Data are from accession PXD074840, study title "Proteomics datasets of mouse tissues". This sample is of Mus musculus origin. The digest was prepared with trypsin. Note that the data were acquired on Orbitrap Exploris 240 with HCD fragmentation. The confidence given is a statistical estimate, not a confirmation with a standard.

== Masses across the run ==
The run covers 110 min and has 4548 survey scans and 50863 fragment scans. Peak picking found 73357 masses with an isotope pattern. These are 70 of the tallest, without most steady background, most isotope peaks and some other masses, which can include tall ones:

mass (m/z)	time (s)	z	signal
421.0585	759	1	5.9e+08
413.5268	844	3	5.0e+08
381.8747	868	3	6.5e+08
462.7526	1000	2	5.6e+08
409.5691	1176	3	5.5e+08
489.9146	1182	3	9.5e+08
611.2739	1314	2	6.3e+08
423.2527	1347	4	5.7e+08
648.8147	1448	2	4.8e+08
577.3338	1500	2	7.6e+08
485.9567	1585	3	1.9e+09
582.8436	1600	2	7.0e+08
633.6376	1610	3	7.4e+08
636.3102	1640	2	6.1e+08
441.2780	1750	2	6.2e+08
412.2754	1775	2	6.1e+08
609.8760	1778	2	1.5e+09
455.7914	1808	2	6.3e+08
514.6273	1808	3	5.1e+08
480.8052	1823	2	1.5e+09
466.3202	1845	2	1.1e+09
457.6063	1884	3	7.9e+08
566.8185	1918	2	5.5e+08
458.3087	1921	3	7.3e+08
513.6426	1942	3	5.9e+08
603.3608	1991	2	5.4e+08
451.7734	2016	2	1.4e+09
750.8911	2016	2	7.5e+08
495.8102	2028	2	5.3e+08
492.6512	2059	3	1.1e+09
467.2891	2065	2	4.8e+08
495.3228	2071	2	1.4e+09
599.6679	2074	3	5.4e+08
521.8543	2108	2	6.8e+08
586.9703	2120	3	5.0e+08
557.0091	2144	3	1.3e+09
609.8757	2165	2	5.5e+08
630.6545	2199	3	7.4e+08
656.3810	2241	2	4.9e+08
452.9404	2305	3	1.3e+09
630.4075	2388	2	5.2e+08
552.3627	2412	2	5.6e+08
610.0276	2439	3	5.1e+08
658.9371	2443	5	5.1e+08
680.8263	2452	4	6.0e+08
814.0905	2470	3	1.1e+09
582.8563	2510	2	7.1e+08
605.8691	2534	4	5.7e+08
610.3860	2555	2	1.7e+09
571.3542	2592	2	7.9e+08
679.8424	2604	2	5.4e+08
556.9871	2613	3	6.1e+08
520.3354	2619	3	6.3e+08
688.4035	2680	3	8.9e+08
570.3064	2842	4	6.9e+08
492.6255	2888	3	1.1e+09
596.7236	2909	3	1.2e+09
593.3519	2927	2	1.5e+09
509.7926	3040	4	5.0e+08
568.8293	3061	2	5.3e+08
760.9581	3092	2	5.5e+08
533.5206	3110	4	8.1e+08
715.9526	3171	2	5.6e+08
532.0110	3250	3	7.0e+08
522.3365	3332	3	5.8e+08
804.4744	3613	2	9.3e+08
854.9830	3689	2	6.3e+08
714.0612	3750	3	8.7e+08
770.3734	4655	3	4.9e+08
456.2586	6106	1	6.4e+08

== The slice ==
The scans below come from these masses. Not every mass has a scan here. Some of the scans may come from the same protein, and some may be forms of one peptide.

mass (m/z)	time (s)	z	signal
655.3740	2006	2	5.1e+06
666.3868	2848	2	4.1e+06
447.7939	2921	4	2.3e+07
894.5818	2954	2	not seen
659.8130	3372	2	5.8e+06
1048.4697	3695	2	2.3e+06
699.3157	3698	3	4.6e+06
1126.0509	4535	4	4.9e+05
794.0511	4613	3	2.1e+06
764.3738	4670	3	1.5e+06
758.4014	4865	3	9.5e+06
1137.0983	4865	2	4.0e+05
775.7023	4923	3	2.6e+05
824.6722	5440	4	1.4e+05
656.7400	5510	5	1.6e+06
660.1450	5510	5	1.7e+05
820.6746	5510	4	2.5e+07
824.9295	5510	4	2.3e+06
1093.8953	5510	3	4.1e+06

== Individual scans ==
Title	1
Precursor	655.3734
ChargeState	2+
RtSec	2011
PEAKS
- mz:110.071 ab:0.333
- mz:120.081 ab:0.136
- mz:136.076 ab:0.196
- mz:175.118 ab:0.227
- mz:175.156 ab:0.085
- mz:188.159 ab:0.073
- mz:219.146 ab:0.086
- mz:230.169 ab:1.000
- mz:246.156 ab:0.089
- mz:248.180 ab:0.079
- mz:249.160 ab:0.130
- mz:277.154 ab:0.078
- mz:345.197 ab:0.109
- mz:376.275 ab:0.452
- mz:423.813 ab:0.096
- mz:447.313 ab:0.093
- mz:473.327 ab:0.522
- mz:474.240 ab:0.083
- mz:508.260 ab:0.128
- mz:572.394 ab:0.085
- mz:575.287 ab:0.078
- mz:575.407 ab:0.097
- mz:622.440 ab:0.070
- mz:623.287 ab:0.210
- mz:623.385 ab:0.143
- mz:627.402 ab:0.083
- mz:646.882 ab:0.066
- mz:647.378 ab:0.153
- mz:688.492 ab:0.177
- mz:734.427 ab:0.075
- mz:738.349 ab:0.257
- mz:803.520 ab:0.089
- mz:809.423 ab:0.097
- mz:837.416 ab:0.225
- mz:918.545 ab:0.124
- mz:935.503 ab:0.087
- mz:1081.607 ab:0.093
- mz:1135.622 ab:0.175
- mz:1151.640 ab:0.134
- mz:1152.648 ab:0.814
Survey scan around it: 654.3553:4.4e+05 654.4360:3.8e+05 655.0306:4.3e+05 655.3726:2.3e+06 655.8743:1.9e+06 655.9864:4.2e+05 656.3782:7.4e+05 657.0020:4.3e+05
Suggested sequence: [TMT6plex]-DETYVPK[TMT6plex], 99%
Matched peaks: 376.275 y1, 473.327 y2, 572.394 y3, 345.197 b1, 474.240 b2, 575.287 b3, 738.349 b4, 837.416 b5, 809.423 a5, 136.076 imm(Y), 230.169 tag ion

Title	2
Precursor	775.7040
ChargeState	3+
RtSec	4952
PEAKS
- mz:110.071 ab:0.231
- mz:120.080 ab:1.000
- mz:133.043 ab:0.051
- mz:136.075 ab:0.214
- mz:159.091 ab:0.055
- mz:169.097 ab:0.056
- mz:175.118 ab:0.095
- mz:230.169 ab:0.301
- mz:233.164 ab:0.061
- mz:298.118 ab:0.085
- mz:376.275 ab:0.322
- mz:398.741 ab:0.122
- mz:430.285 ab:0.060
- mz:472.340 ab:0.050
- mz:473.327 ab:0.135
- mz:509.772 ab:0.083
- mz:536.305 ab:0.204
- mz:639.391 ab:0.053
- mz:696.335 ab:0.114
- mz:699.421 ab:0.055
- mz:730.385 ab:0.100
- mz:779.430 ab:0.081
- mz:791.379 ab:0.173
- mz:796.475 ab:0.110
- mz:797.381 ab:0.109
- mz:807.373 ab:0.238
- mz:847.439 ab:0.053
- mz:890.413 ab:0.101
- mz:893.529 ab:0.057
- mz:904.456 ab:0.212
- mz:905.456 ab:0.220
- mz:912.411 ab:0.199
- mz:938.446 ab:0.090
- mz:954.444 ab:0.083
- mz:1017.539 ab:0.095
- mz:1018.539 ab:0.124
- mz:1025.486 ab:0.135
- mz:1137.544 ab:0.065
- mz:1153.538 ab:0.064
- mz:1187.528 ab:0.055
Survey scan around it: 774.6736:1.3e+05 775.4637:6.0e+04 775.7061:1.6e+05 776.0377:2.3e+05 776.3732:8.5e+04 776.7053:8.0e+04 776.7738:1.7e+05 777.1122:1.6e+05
Suggested sequence: [TMT6plex]-TVM[Oxidation]DDFAQFLDTC[Carbamidomethyl]C[Carbamidomethyl]K[TMT6plex], 99%
Matched peaks: 376.275 y1, 536.305 y2, 696.335 y3, 797.381 y4, 912.411 y5, 430.285 b2, 807.373 b5, 954.444 b6, 1025.486 b7, 1153.538 b8, 120.080 imm(F), 133.043 imm(C(cam)), 230.169 tag ion

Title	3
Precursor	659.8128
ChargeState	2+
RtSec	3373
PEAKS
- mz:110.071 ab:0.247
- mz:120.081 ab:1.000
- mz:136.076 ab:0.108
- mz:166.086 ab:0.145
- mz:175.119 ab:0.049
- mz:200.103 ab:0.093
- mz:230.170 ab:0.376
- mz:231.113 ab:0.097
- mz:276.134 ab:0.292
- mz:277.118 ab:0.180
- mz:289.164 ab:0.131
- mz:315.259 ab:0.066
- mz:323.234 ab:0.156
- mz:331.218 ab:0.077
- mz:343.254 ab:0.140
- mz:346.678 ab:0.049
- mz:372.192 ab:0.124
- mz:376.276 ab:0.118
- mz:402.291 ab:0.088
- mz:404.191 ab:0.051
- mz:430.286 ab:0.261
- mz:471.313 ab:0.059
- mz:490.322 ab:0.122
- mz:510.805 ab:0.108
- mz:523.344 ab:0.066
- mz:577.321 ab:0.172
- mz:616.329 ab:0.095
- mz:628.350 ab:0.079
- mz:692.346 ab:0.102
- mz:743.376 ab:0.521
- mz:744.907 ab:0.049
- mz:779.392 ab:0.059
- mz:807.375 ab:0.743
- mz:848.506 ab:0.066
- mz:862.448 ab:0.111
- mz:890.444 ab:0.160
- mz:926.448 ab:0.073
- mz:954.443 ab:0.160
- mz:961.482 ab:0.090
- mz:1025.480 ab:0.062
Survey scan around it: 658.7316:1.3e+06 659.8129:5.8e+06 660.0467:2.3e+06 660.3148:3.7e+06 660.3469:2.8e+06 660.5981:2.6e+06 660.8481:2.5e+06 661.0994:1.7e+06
Compared with scan 2, this peptide measures about 1006.48 Da lighter. Recurring here: that scan's b2, b5, b6 and b7.
Suggested sequence: [TMT6plex]-TVM[Oxidation]DDFAQF, 99%
Matched peaks: 166.086 y1, 331.218 b1, 430.286 b2, 577.321 b3, 692.346 b4, 807.375 b5, 954.443 b6, 1025.480 b7, 276.134 y2-H2O, 277.118 y2-NH3, 628.350 b4-CH4SO, 743.376 b5-CH4SO, 890.444 b6-CH4SO, 961.482 b7-CH4SO, 402.291 a2, 926.448 a6, 200.103 int(AQ), 120.081 imm(F), 230.170 tag ion

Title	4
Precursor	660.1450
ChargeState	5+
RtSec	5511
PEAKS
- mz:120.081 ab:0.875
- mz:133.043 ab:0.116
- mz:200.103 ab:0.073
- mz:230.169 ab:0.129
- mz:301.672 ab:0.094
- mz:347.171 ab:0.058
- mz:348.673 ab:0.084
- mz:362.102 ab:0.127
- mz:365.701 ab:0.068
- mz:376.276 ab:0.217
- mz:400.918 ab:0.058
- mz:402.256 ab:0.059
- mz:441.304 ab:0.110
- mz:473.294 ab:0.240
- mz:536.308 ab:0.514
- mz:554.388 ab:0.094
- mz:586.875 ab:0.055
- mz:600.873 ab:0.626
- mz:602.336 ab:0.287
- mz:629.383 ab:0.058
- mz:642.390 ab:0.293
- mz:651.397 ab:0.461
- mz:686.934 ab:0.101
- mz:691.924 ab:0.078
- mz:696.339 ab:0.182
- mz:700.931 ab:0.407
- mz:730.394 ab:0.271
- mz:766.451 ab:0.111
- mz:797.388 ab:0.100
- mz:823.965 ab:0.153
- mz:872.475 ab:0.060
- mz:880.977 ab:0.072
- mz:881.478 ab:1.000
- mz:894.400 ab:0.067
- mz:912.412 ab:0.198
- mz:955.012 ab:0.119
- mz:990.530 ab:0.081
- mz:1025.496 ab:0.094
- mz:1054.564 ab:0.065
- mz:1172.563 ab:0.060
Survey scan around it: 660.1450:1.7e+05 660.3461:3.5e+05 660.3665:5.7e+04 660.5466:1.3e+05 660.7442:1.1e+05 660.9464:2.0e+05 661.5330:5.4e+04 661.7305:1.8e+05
Suggested sequence: [TMT6plex]-ATAEQLK[TMT6plex]TVM[Oxidation]DDFAQFLDTC[Carbamidomethyl]C[Carbamidomethyl]K[TMT6plex] at M+1, 90%
Matched peaks: 376.276 y1, 536.308 y2, 696.339 y3, 348.673 y3++, 797.388 y4, 912.412 y5, 1025.496 y6, 1172.563 y7, 402.256 b2, 473.294 b3, 602.336 b4, 730.394 b5, 600.873 b7++, 651.397 b8++, 700.931 b9++, 894.400 y5-H2O, 642.390 b8-H2O++, 691.924 b9-H2O++, 200.103 int(AQ), 347.171 int(FAQ), 120.081 imm(F), 133.043 imm(C(cam)), 230.169 tag ion

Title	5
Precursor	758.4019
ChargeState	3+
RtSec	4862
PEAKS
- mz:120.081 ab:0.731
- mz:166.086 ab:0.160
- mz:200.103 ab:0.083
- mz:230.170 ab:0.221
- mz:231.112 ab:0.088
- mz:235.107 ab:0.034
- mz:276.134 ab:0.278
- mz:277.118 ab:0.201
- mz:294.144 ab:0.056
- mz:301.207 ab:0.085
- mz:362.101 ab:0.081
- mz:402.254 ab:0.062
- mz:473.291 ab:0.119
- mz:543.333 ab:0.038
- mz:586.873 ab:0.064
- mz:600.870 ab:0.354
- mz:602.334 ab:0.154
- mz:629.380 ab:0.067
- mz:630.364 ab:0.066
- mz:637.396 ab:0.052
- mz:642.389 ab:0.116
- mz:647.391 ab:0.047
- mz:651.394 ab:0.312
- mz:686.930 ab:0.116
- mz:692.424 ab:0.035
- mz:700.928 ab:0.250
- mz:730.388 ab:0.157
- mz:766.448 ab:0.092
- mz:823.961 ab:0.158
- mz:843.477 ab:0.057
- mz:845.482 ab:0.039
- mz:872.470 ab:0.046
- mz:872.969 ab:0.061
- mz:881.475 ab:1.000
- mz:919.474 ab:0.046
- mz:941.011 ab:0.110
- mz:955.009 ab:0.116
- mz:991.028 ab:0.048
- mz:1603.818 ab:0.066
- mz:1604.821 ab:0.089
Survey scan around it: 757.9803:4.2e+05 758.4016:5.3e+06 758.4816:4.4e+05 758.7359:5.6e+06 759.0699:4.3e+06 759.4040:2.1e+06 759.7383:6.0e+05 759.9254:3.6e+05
Suggested sequence: [TMT6plex]-ATAEQLK[TMT6plex]TVMDDFAQF, 99%
Matched peaks: 166.086 y1, 294.144 y2, 301.207 b1, 402.254 b2, 473.291 b3, 602.334 b4, 730.388 b5, 843.477 b6, 600.870 b7++, 651.394 b8++, 700.928 b9++, 766.448 b10++, 823.961 b11++, 881.475 b12++, 955.009 b13++, 276.134 y2-H2O, 277.118 y2-NH3, 642.389 b8-H2O++, 872.470 b12-H2O++, 872.969 b12-NH3++, 200.103 int(AQ), 362.101 int(MDD), 120.081 imm(F), 230.170 tag ion

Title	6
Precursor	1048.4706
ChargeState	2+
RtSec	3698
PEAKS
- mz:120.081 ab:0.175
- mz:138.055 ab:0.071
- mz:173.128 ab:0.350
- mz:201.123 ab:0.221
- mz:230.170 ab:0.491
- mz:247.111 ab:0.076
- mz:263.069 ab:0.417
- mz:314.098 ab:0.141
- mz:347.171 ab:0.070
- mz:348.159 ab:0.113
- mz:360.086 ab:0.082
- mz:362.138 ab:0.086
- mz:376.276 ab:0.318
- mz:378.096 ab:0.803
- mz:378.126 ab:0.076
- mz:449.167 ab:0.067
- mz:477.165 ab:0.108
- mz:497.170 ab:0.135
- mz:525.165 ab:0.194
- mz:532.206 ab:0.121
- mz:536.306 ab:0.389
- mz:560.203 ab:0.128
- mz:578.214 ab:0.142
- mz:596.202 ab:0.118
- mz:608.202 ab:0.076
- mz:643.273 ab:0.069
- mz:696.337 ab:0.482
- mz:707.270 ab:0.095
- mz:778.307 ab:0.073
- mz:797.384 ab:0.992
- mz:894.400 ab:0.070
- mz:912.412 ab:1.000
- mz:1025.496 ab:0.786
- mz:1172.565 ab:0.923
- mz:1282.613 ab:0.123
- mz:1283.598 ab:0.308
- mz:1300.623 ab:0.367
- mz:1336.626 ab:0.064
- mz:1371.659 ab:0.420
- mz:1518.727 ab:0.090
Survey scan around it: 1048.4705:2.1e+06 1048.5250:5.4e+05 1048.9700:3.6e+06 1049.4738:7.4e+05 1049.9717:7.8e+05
Compared with scan 2, the neutral mass is about 229.16 Da lighter. Recurring here: that scan's y1, y2, y3, y4 and y5. Shifted by that mass: scan 2's b2 to 201.123, b5 to 578.214.
Suggested sequence: TVM[Oxidation]DDFAQFLDTC[Carbamidomethyl]C[Carbamidomethyl]K[TMT6plex], 99%
Matched peaks: 376.276 y1, 536.306 y2, 696.337 y3, 797.384 y4, 912.412 y5, 1025.496 y6, 1172.565 y7, 1300.623 y8, 1371.659 y9, 1518.727 y10, 201.123 b2, 348.159 b3, 578.214 b5, 894.400 y5-H2O, 1282.613 y8-H2O, 1283.598 y8-NH3, 560.203 b5-H2O, 707.270 b6-H2O, 778.307 b7-H2O, 173.128 a2, 247.111 int(VM[Oxidation]), 263.069 int(M[Oxidation]D), 347.171 int(FAQ), 362.138 int(VM[Oxidation]D), 378.096 int(M[Oxidation]DD), 449.167 int(DDFA), 477.165 int(VM[Oxidation]DD), 525.165 int(M[Oxidation]DDF), 120.081 imm(F), 230.170 tag ion

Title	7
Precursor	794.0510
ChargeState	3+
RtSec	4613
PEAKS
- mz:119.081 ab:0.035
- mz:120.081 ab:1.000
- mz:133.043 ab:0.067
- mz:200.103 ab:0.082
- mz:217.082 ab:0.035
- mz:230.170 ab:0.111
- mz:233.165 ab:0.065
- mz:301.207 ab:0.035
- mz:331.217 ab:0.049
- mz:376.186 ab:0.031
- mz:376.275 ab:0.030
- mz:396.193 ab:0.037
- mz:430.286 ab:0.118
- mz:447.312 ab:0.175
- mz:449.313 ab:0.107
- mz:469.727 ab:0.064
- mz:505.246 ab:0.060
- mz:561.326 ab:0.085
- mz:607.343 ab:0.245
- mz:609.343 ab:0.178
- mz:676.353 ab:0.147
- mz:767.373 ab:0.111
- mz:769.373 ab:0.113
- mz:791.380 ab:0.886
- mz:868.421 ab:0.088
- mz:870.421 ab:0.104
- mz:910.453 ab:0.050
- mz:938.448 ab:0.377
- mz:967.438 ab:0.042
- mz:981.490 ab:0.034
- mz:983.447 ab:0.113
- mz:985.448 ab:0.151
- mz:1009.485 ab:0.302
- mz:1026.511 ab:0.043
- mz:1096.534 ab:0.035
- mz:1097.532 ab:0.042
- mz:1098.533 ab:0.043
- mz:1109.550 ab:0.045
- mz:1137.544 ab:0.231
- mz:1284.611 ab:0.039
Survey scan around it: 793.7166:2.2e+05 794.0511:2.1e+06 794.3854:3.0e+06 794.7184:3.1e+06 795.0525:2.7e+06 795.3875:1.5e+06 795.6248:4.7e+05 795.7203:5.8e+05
Suggested sequence: [TMT6plex]-TVMDDFAQFLDTC[Carbamidomethyl]C[Carbamidomethyl]K[TMT6plex]A, 99%
Matched peaks: 447.312 y2, 607.343 y3, 767.373 y4, 868.421 y5, 983.447 y6, 1096.534 y7, 331.217 b1, 430.286 b2, 561.326 b3, 676.353 b4, 791.380 b5, 938.448 b6, 1009.485 b7, 1137.544 b8, 1284.611 b9, 910.453 a6, 981.490 a7, 1109.550 a8, 200.103 int(AQ), 217.082 int(DT), 376.186 int(FLD), 120.081 imm(F), 133.043 imm(C(cam)), 230.170 tag ion, 1097.532 y7 13C, 1098.533 y7 13C2

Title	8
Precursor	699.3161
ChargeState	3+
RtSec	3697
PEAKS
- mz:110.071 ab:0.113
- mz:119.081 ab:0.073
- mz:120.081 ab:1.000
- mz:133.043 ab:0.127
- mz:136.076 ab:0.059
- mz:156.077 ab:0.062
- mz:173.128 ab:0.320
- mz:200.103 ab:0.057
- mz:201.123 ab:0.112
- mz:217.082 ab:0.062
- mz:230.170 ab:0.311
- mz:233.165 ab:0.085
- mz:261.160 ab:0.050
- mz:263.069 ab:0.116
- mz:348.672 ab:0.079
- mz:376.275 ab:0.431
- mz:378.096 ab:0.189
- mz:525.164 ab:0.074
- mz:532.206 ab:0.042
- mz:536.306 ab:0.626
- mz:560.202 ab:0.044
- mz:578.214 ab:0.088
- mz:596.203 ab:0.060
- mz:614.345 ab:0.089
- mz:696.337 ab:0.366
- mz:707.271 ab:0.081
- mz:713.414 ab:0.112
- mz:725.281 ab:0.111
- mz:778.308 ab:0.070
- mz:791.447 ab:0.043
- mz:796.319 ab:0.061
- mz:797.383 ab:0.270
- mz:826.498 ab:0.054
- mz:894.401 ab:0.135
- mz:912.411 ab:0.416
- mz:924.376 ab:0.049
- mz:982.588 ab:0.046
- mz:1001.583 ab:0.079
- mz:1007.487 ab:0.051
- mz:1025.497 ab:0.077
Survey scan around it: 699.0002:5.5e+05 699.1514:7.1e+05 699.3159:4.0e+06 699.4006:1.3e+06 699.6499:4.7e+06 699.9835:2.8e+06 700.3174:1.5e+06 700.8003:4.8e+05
Same neutral mass as scan 6, at another charge and at about the same time. Shared peaks include scan 6's b2, b5, y1, y2, y3, y4, y5 and y6.
Suggested sequence: TVM[Oxidation]DDFAQFLDTC[Carbamidomethyl]C[Carbamidomethyl]K[TMT6plex], 99%
Matched peaks: 376.275 y1, 536.306 y2, 696.337 y3, 348.672 y3++, 797.383 y4, 912.411 y5, 1025.497 y6, 201.123 b2, 578.214 b5, 725.281 b6, 796.319 b7, 924.376 b8, 894.401 y5-H2O, 1007.487 y6-H2O, 560.202 b5-H2O, 707.271 b6-H2O, 778.308 b7-H2O, 173.128 a2, 200.103 int(AQ), 217.082 int(DT), 233.165 int(FL-CO), 261.160 int(FL), 263.069 int(M[Oxidation]D), 378.096 int(M[Oxidation]DD), 525.164 int(M[Oxidation]DDF), 120.081 imm(F), 133.043 imm(C(cam)), 230.170 tag ion

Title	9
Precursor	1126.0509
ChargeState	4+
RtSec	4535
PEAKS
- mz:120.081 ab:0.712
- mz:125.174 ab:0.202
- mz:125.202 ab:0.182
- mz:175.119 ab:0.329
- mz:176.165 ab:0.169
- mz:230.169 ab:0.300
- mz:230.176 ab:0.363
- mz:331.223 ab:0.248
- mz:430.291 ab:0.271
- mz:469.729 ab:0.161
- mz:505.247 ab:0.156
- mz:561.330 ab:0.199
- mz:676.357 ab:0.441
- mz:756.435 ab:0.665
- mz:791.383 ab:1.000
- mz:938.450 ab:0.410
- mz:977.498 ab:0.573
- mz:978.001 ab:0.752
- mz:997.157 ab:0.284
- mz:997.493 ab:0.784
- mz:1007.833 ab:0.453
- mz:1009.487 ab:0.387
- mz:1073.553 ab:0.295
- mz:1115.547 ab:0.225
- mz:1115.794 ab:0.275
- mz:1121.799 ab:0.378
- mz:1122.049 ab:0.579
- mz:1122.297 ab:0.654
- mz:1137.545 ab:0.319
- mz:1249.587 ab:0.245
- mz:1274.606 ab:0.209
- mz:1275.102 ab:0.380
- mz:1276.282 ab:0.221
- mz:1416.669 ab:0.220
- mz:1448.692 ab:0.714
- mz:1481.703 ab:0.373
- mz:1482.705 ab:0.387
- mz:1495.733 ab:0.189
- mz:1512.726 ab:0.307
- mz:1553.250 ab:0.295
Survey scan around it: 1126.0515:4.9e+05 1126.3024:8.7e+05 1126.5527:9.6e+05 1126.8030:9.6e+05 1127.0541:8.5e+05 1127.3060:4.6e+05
Relative to scan 7, the neutral mass is about 2121.04 Da heavier. Recurring here: scan 7's b1, b2, b3, b4, b5, b6, b7 and b8.
Suggested sequence: [TMT6plex]-TVMDDFAQFLDTC[Carbamidomethyl]C[Carbamidomethyl]K[TMT6plex]AADK[TMT6plex]DTC[Carbamidomethyl]FSTEGPNLVTR, 90%
Matched peaks: 175.119 y1, 756.435 y7, 1073.553 y10, 1481.703 y13, 977.498 y15++, 997.157 y22+++, 331.223 b1, 430.291 b2, 561.330 b3, 676.357 b4, 791.383 b5, 938.450 b6, 1009.487 b7, 1137.545 b8, 1512.726 b11, 1274.606 b18++, 1121.799 prec-NH3++++, 120.081 imm(F), 230.169 tag ion, 978.001 y15++ 13C, 997.493 y22+++ 13C, 1122.049 prec-NH3++++ 13C, 1122.297 prec-NH3++++ 13C2, 1275.102 b18++ 13C, 1482.705 y13 13C

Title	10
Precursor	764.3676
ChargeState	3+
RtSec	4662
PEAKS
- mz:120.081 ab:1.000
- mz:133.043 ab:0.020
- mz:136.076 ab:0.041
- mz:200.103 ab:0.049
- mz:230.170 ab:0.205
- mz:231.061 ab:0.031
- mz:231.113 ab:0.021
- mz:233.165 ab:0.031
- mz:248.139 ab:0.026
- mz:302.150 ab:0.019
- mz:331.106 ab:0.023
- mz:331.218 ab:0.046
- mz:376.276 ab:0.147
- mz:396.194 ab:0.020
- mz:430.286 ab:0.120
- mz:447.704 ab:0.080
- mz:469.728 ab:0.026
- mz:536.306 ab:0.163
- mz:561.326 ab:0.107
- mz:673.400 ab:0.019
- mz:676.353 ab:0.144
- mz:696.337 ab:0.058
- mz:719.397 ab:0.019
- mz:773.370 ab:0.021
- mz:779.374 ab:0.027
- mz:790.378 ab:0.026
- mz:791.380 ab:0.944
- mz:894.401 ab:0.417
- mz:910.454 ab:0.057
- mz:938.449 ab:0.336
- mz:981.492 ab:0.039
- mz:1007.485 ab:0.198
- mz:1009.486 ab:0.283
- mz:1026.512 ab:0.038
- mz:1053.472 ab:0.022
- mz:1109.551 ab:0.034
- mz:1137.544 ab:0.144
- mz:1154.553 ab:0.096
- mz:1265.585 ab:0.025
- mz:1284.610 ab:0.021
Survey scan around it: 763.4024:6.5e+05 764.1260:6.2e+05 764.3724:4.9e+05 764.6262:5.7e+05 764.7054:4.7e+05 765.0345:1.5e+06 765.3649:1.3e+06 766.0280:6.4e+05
Against scan 2, this peptide measures about 34.01 Da lighter. The peaks in common include that scan's b2, y1, y2 and y3.
Suggested sequence: [TMT6plex]-TVMDDFAQFLDT[Dehydrated]C[Carbamidomethyl]C[Carbamidomethyl]K[TMT6plex], 75%; alternatively [TMT6plex]-TVMDDFAQFLD[Dehydrated]TC[Carbamidomethyl]C[Carbamidomethyl]K[TMT6plex], 10%
Matched peaks for the leading candidate: 376.276 y1, 536.306 y2, 696.337 y3, 779.374 y4, 894.401 y5, 447.704 y5++, 1007.485 y6, 1154.553 y7, 331.218 b1, 430.286 b2, 561.326 b3, 676.353 b4, 791.380 b5, 938.449 b6, 1009.486 b7, 1137.544 b8, 1284.610 b9, 1265.585 y8-NH3, 773.370 b5-H2O, 910.454 a6, 981.492 a7, 1109.551 a8, 200.103 int(AQ), 231.061 int(DD), 120.081 imm(F), 133.043 imm(C(cam)), 230.170 tag ion

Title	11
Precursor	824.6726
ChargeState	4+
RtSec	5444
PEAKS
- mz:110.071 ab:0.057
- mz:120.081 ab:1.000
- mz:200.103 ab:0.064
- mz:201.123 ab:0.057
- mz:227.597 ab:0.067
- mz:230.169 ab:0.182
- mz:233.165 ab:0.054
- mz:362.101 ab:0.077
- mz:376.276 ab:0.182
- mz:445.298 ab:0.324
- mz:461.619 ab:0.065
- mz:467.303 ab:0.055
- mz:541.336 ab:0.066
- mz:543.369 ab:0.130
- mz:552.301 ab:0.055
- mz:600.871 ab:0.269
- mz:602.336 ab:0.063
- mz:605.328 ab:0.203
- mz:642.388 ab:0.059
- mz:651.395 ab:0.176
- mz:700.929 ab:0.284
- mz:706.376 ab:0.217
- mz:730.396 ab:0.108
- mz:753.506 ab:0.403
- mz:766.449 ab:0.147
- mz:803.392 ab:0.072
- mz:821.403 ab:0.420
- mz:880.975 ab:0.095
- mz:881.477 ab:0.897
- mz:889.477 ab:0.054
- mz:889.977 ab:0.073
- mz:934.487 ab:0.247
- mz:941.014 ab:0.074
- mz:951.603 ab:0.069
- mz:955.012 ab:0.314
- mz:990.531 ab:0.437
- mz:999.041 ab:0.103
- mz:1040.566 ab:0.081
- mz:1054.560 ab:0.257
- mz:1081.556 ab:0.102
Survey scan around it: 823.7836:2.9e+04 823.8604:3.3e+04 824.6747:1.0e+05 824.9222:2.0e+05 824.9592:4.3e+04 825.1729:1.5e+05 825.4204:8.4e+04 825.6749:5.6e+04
Relative to scan 5, this peptide measures about 1022.48 Da heavier. The peaks in common include that scan's b4, b5, b7++, b8++ and b9++.
Suggested sequence: [TMT6plex]-ATAEQLK[TMT6plex]TVM[Oxidation]DDFAQFLDTC[Carbamidomethyl]C[Carbamidomethyl]K[TMT6plex], 90%
Matched peaks: 376.276 y1, 602.336 b4, 730.396 b5, 600.871 b7++, 651.395 b8++, 700.929 b9++, 889.477 b12++, 642.388 b8-H2O++, 445.298 a3, 120.081 imm(F), 230.169 tag ion, 889.977 b12++ 13C

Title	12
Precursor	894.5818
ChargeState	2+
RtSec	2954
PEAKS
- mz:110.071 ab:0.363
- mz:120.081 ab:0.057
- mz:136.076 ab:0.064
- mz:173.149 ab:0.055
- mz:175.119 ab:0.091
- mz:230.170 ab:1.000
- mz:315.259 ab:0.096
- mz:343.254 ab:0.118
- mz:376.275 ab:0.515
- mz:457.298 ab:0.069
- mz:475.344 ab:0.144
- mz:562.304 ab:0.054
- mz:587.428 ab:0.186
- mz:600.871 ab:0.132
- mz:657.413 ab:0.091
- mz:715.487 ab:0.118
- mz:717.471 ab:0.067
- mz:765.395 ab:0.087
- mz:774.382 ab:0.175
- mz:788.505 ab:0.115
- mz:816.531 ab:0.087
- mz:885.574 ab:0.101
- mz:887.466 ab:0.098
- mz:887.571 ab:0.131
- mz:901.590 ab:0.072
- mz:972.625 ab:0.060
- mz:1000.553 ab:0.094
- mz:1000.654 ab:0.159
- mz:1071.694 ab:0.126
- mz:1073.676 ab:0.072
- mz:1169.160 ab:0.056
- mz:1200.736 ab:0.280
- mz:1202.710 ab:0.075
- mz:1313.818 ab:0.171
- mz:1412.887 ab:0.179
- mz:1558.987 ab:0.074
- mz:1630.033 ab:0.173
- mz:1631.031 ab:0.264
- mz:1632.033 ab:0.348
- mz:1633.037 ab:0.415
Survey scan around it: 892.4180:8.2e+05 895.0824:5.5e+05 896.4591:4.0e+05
Suggested sequence: [TMT6plex]-K[TMT6plex]QTALAELVK[TMT6plex], 99%
Matched peaks: 376.275 y1, 475.344 y2, 717.471 y4, 788.505 y5, 901.590 y6, 972.625 y7, 1073.676 y8, 587.428 b1, 715.487 b2, 816.531 b3, 887.571 b4, 1000.654 b5, 1071.694 b6, 1200.736 b7, 600.871 b7++, 1313.818 b8, 657.413 b8++, 1412.887 b9, 885.574 prec-H2O++, 230.170 tag ion

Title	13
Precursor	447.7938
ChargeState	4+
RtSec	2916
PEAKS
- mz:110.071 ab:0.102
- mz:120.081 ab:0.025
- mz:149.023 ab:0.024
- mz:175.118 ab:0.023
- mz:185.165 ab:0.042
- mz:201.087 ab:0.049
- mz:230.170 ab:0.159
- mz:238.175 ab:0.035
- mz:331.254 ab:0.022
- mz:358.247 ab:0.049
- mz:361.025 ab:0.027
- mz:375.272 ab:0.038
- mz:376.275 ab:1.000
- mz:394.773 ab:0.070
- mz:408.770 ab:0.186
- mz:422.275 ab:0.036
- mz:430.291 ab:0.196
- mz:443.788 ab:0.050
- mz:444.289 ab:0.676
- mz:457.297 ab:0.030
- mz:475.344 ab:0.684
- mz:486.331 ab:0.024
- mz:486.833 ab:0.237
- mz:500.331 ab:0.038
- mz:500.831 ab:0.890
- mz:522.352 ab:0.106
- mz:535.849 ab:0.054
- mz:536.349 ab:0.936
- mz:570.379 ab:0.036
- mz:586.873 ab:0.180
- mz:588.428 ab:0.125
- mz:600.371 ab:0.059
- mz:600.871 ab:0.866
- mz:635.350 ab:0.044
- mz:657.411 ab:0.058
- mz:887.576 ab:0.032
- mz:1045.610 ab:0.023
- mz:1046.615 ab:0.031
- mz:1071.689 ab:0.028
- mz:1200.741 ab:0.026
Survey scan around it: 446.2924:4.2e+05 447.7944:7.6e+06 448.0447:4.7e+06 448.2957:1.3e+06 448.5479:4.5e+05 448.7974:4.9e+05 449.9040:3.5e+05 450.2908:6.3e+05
Same neutral mass as scan 12, at another charge. Shared peaks include scan 12's b4, b6, b7, b7++, b8++, y1 and y2.
Suggested sequence: [TMT6plex]-K[TMT6plex]QTALAELVK[TMT6plex], 99%
Matched peaks: 376.275 y1, 475.344 y2, 238.175 y2++, 588.428 y3, 358.247 b2++, 408.770 b3++, 887.576 b4, 444.289 b4++, 500.831 b5++, 1071.689 b6, 536.349 b6++, 1200.741 b7, 600.871 b7++, 657.411 b8++, 201.087 int(AE), 230.170 tag ion

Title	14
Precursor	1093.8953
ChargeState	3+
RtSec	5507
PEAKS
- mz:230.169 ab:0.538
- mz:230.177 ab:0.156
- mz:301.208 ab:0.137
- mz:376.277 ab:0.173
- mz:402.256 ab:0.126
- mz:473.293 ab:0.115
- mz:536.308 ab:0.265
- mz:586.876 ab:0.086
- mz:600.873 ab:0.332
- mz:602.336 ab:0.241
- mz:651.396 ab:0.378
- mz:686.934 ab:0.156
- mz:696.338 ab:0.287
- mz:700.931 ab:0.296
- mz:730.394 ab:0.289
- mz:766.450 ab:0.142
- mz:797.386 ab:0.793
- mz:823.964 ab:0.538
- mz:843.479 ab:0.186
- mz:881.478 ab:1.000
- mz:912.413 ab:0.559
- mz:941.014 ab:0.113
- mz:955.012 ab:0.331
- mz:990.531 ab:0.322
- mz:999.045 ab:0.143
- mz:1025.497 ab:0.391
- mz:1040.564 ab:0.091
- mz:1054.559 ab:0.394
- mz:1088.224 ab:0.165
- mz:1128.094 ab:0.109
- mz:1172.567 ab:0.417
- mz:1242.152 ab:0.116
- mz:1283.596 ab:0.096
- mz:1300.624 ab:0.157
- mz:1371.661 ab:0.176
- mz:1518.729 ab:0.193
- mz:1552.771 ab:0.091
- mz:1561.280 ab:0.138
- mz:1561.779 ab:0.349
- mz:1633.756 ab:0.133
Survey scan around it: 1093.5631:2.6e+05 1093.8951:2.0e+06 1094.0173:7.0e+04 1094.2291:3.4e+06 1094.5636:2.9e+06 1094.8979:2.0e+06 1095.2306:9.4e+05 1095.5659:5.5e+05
Compared with scan 11, the neutral mass is about 16.00 Da lighter. The peaks in common include scan 11's b4, b5, b7++, b8++, b9++ and y1. Moved by the same mass, divided by the ion's charge: that scan's b12++ to 881.478.
Suggested sequence: [TMT6plex]-ATAEQLK[TMT6plex]TVMDDFAQFLDTC[Carbamidomethyl]C[Carbamidomethyl]K[TMT6plex], 99%
Matched peaks: 376.277 y1, 536.308 y2, 696.338 y3, 797.386 y4, 912.413 y5, 1025.497 y6, 1172.567 y7, 1300.624 y8, 1371.661 y9, 1518.729 y10, 1633.756 y11, 301.208 b1, 402.256 b2, 473.293 b3, 602.336 b4, 730.394 b5, 843.479 b6, 600.873 b7++, 651.396 b8++, 700.931 b9++, 766.450 b10++, 823.964 b11++, 881.478 b12++, 955.012 b13++, 990.531 b14++, 1054.559 b15++, 1128.094 b16++, 1242.152 b18++, 1283.596 y8-NH3, 1088.224 prec-NH3+++, 230.169 tag ion

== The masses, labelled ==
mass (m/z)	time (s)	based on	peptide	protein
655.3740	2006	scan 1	[TMT6plex]-DETYVPK[TMT6plex]	Alb
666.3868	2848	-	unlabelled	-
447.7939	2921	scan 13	[TMT6plex]-K[TMT6plex]QTALAELVK[TMT6plex]	Alb
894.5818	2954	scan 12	[TMT6plex]-K[TMT6plex]QTALAELVK[TMT6plex]	Alb
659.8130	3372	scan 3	[TMT6plex]-TVM[Oxidation]DDFAQF	Alb
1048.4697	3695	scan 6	TVM[Oxidation]DDFAQFLDTC[Carbamidomethyl]C[Carbamidomethyl]K[TMT6plex]	Alb
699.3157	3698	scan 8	TVM[Oxidation]DDFAQFLDTC[Carbamidomethyl]C[Carbamidomethyl]K[TMT6plex]	Alb
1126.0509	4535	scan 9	[TMT6plex]-TVMDDFAQFLDTC[Carbamidomethyl]C[Carbamidomethyl]K[TMT6plex]AADK[TMT6plex]DTC[Carbamidomethyl]FSTEGPNLVTR	Alb
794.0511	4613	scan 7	[TMT6plex]-TVMDDFAQFLDTC[Carbamidomethyl]C[Carbamidomethyl]K[TMT6plex]A	Alb
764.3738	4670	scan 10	[TMT6plex]-TVMDDFAQFLDT[Dehydrated]C[Carbamidomethyl]C[Carbamidomethyl]K[TMT6plex] (site uncertain)	Alb
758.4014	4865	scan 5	[TMT6plex]-ATAEQLK[TMT6plex]TVMDDFAQF	Alb
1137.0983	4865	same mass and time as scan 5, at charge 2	[TMT6plex]-ATAEQLK[TMT6plex]TVMDDFAQF	Alb
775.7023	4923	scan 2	[TMT6plex]-TVM[Oxidation]DDFAQFLDTC[Carbamidomethyl]C[Carbamidomethyl]K[TMT6plex]	Alb
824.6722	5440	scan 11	[TMT6plex]-ATAEQLK[TMT6plex]TVM[Oxidation]DDFAQFLDTC[Carbamidomethyl]C[Carbamidomethyl]K[TMT6plex]	Alb
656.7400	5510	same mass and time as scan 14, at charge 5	[TMT6plex]-ATAEQLK[TMT6plex]TVMDDFAQFLDTC[Carbamidomethyl]C[Carbamidomethyl]K[TMT6plex]	Alb
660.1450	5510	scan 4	[TMT6plex]-ATAEQLK[TMT6plex]TVM[Oxidation]DDFAQFLDTC[Carbamidomethyl]C[Carbamidomethyl]K[TMT6plex] at M+1	Alb
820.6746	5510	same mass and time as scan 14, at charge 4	[TMT6plex]-ATAEQLK[TMT6plex]TVMDDFAQFLDTC[Carbamidomethyl]C[Carbamidomethyl]K[TMT6plex]	Alb
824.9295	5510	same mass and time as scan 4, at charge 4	[TMT6plex]-ATAEQLK[TMT6plex]TVM[Oxidation]DDFAQFLDTC[Carbamidomethyl]C[Carbamidomethyl]K[TMT6plex] at M+1	Alb
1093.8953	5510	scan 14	[TMT6plex]-ATAEQLK[TMT6plex]TVMDDFAQFLDTC[Carbamidomethyl]C[Carbamidomethyl]K[TMT6plex]	Alb

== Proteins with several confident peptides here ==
- Scans 1, 2, 3, 4, 5, 6, 7, 8, 9, 10, 11, 12, 13 and 14: 8 peptides of Albumin (Alb, P07724). These scans cover residues 518-524, 549-558 and 563-602 of its 608 residues.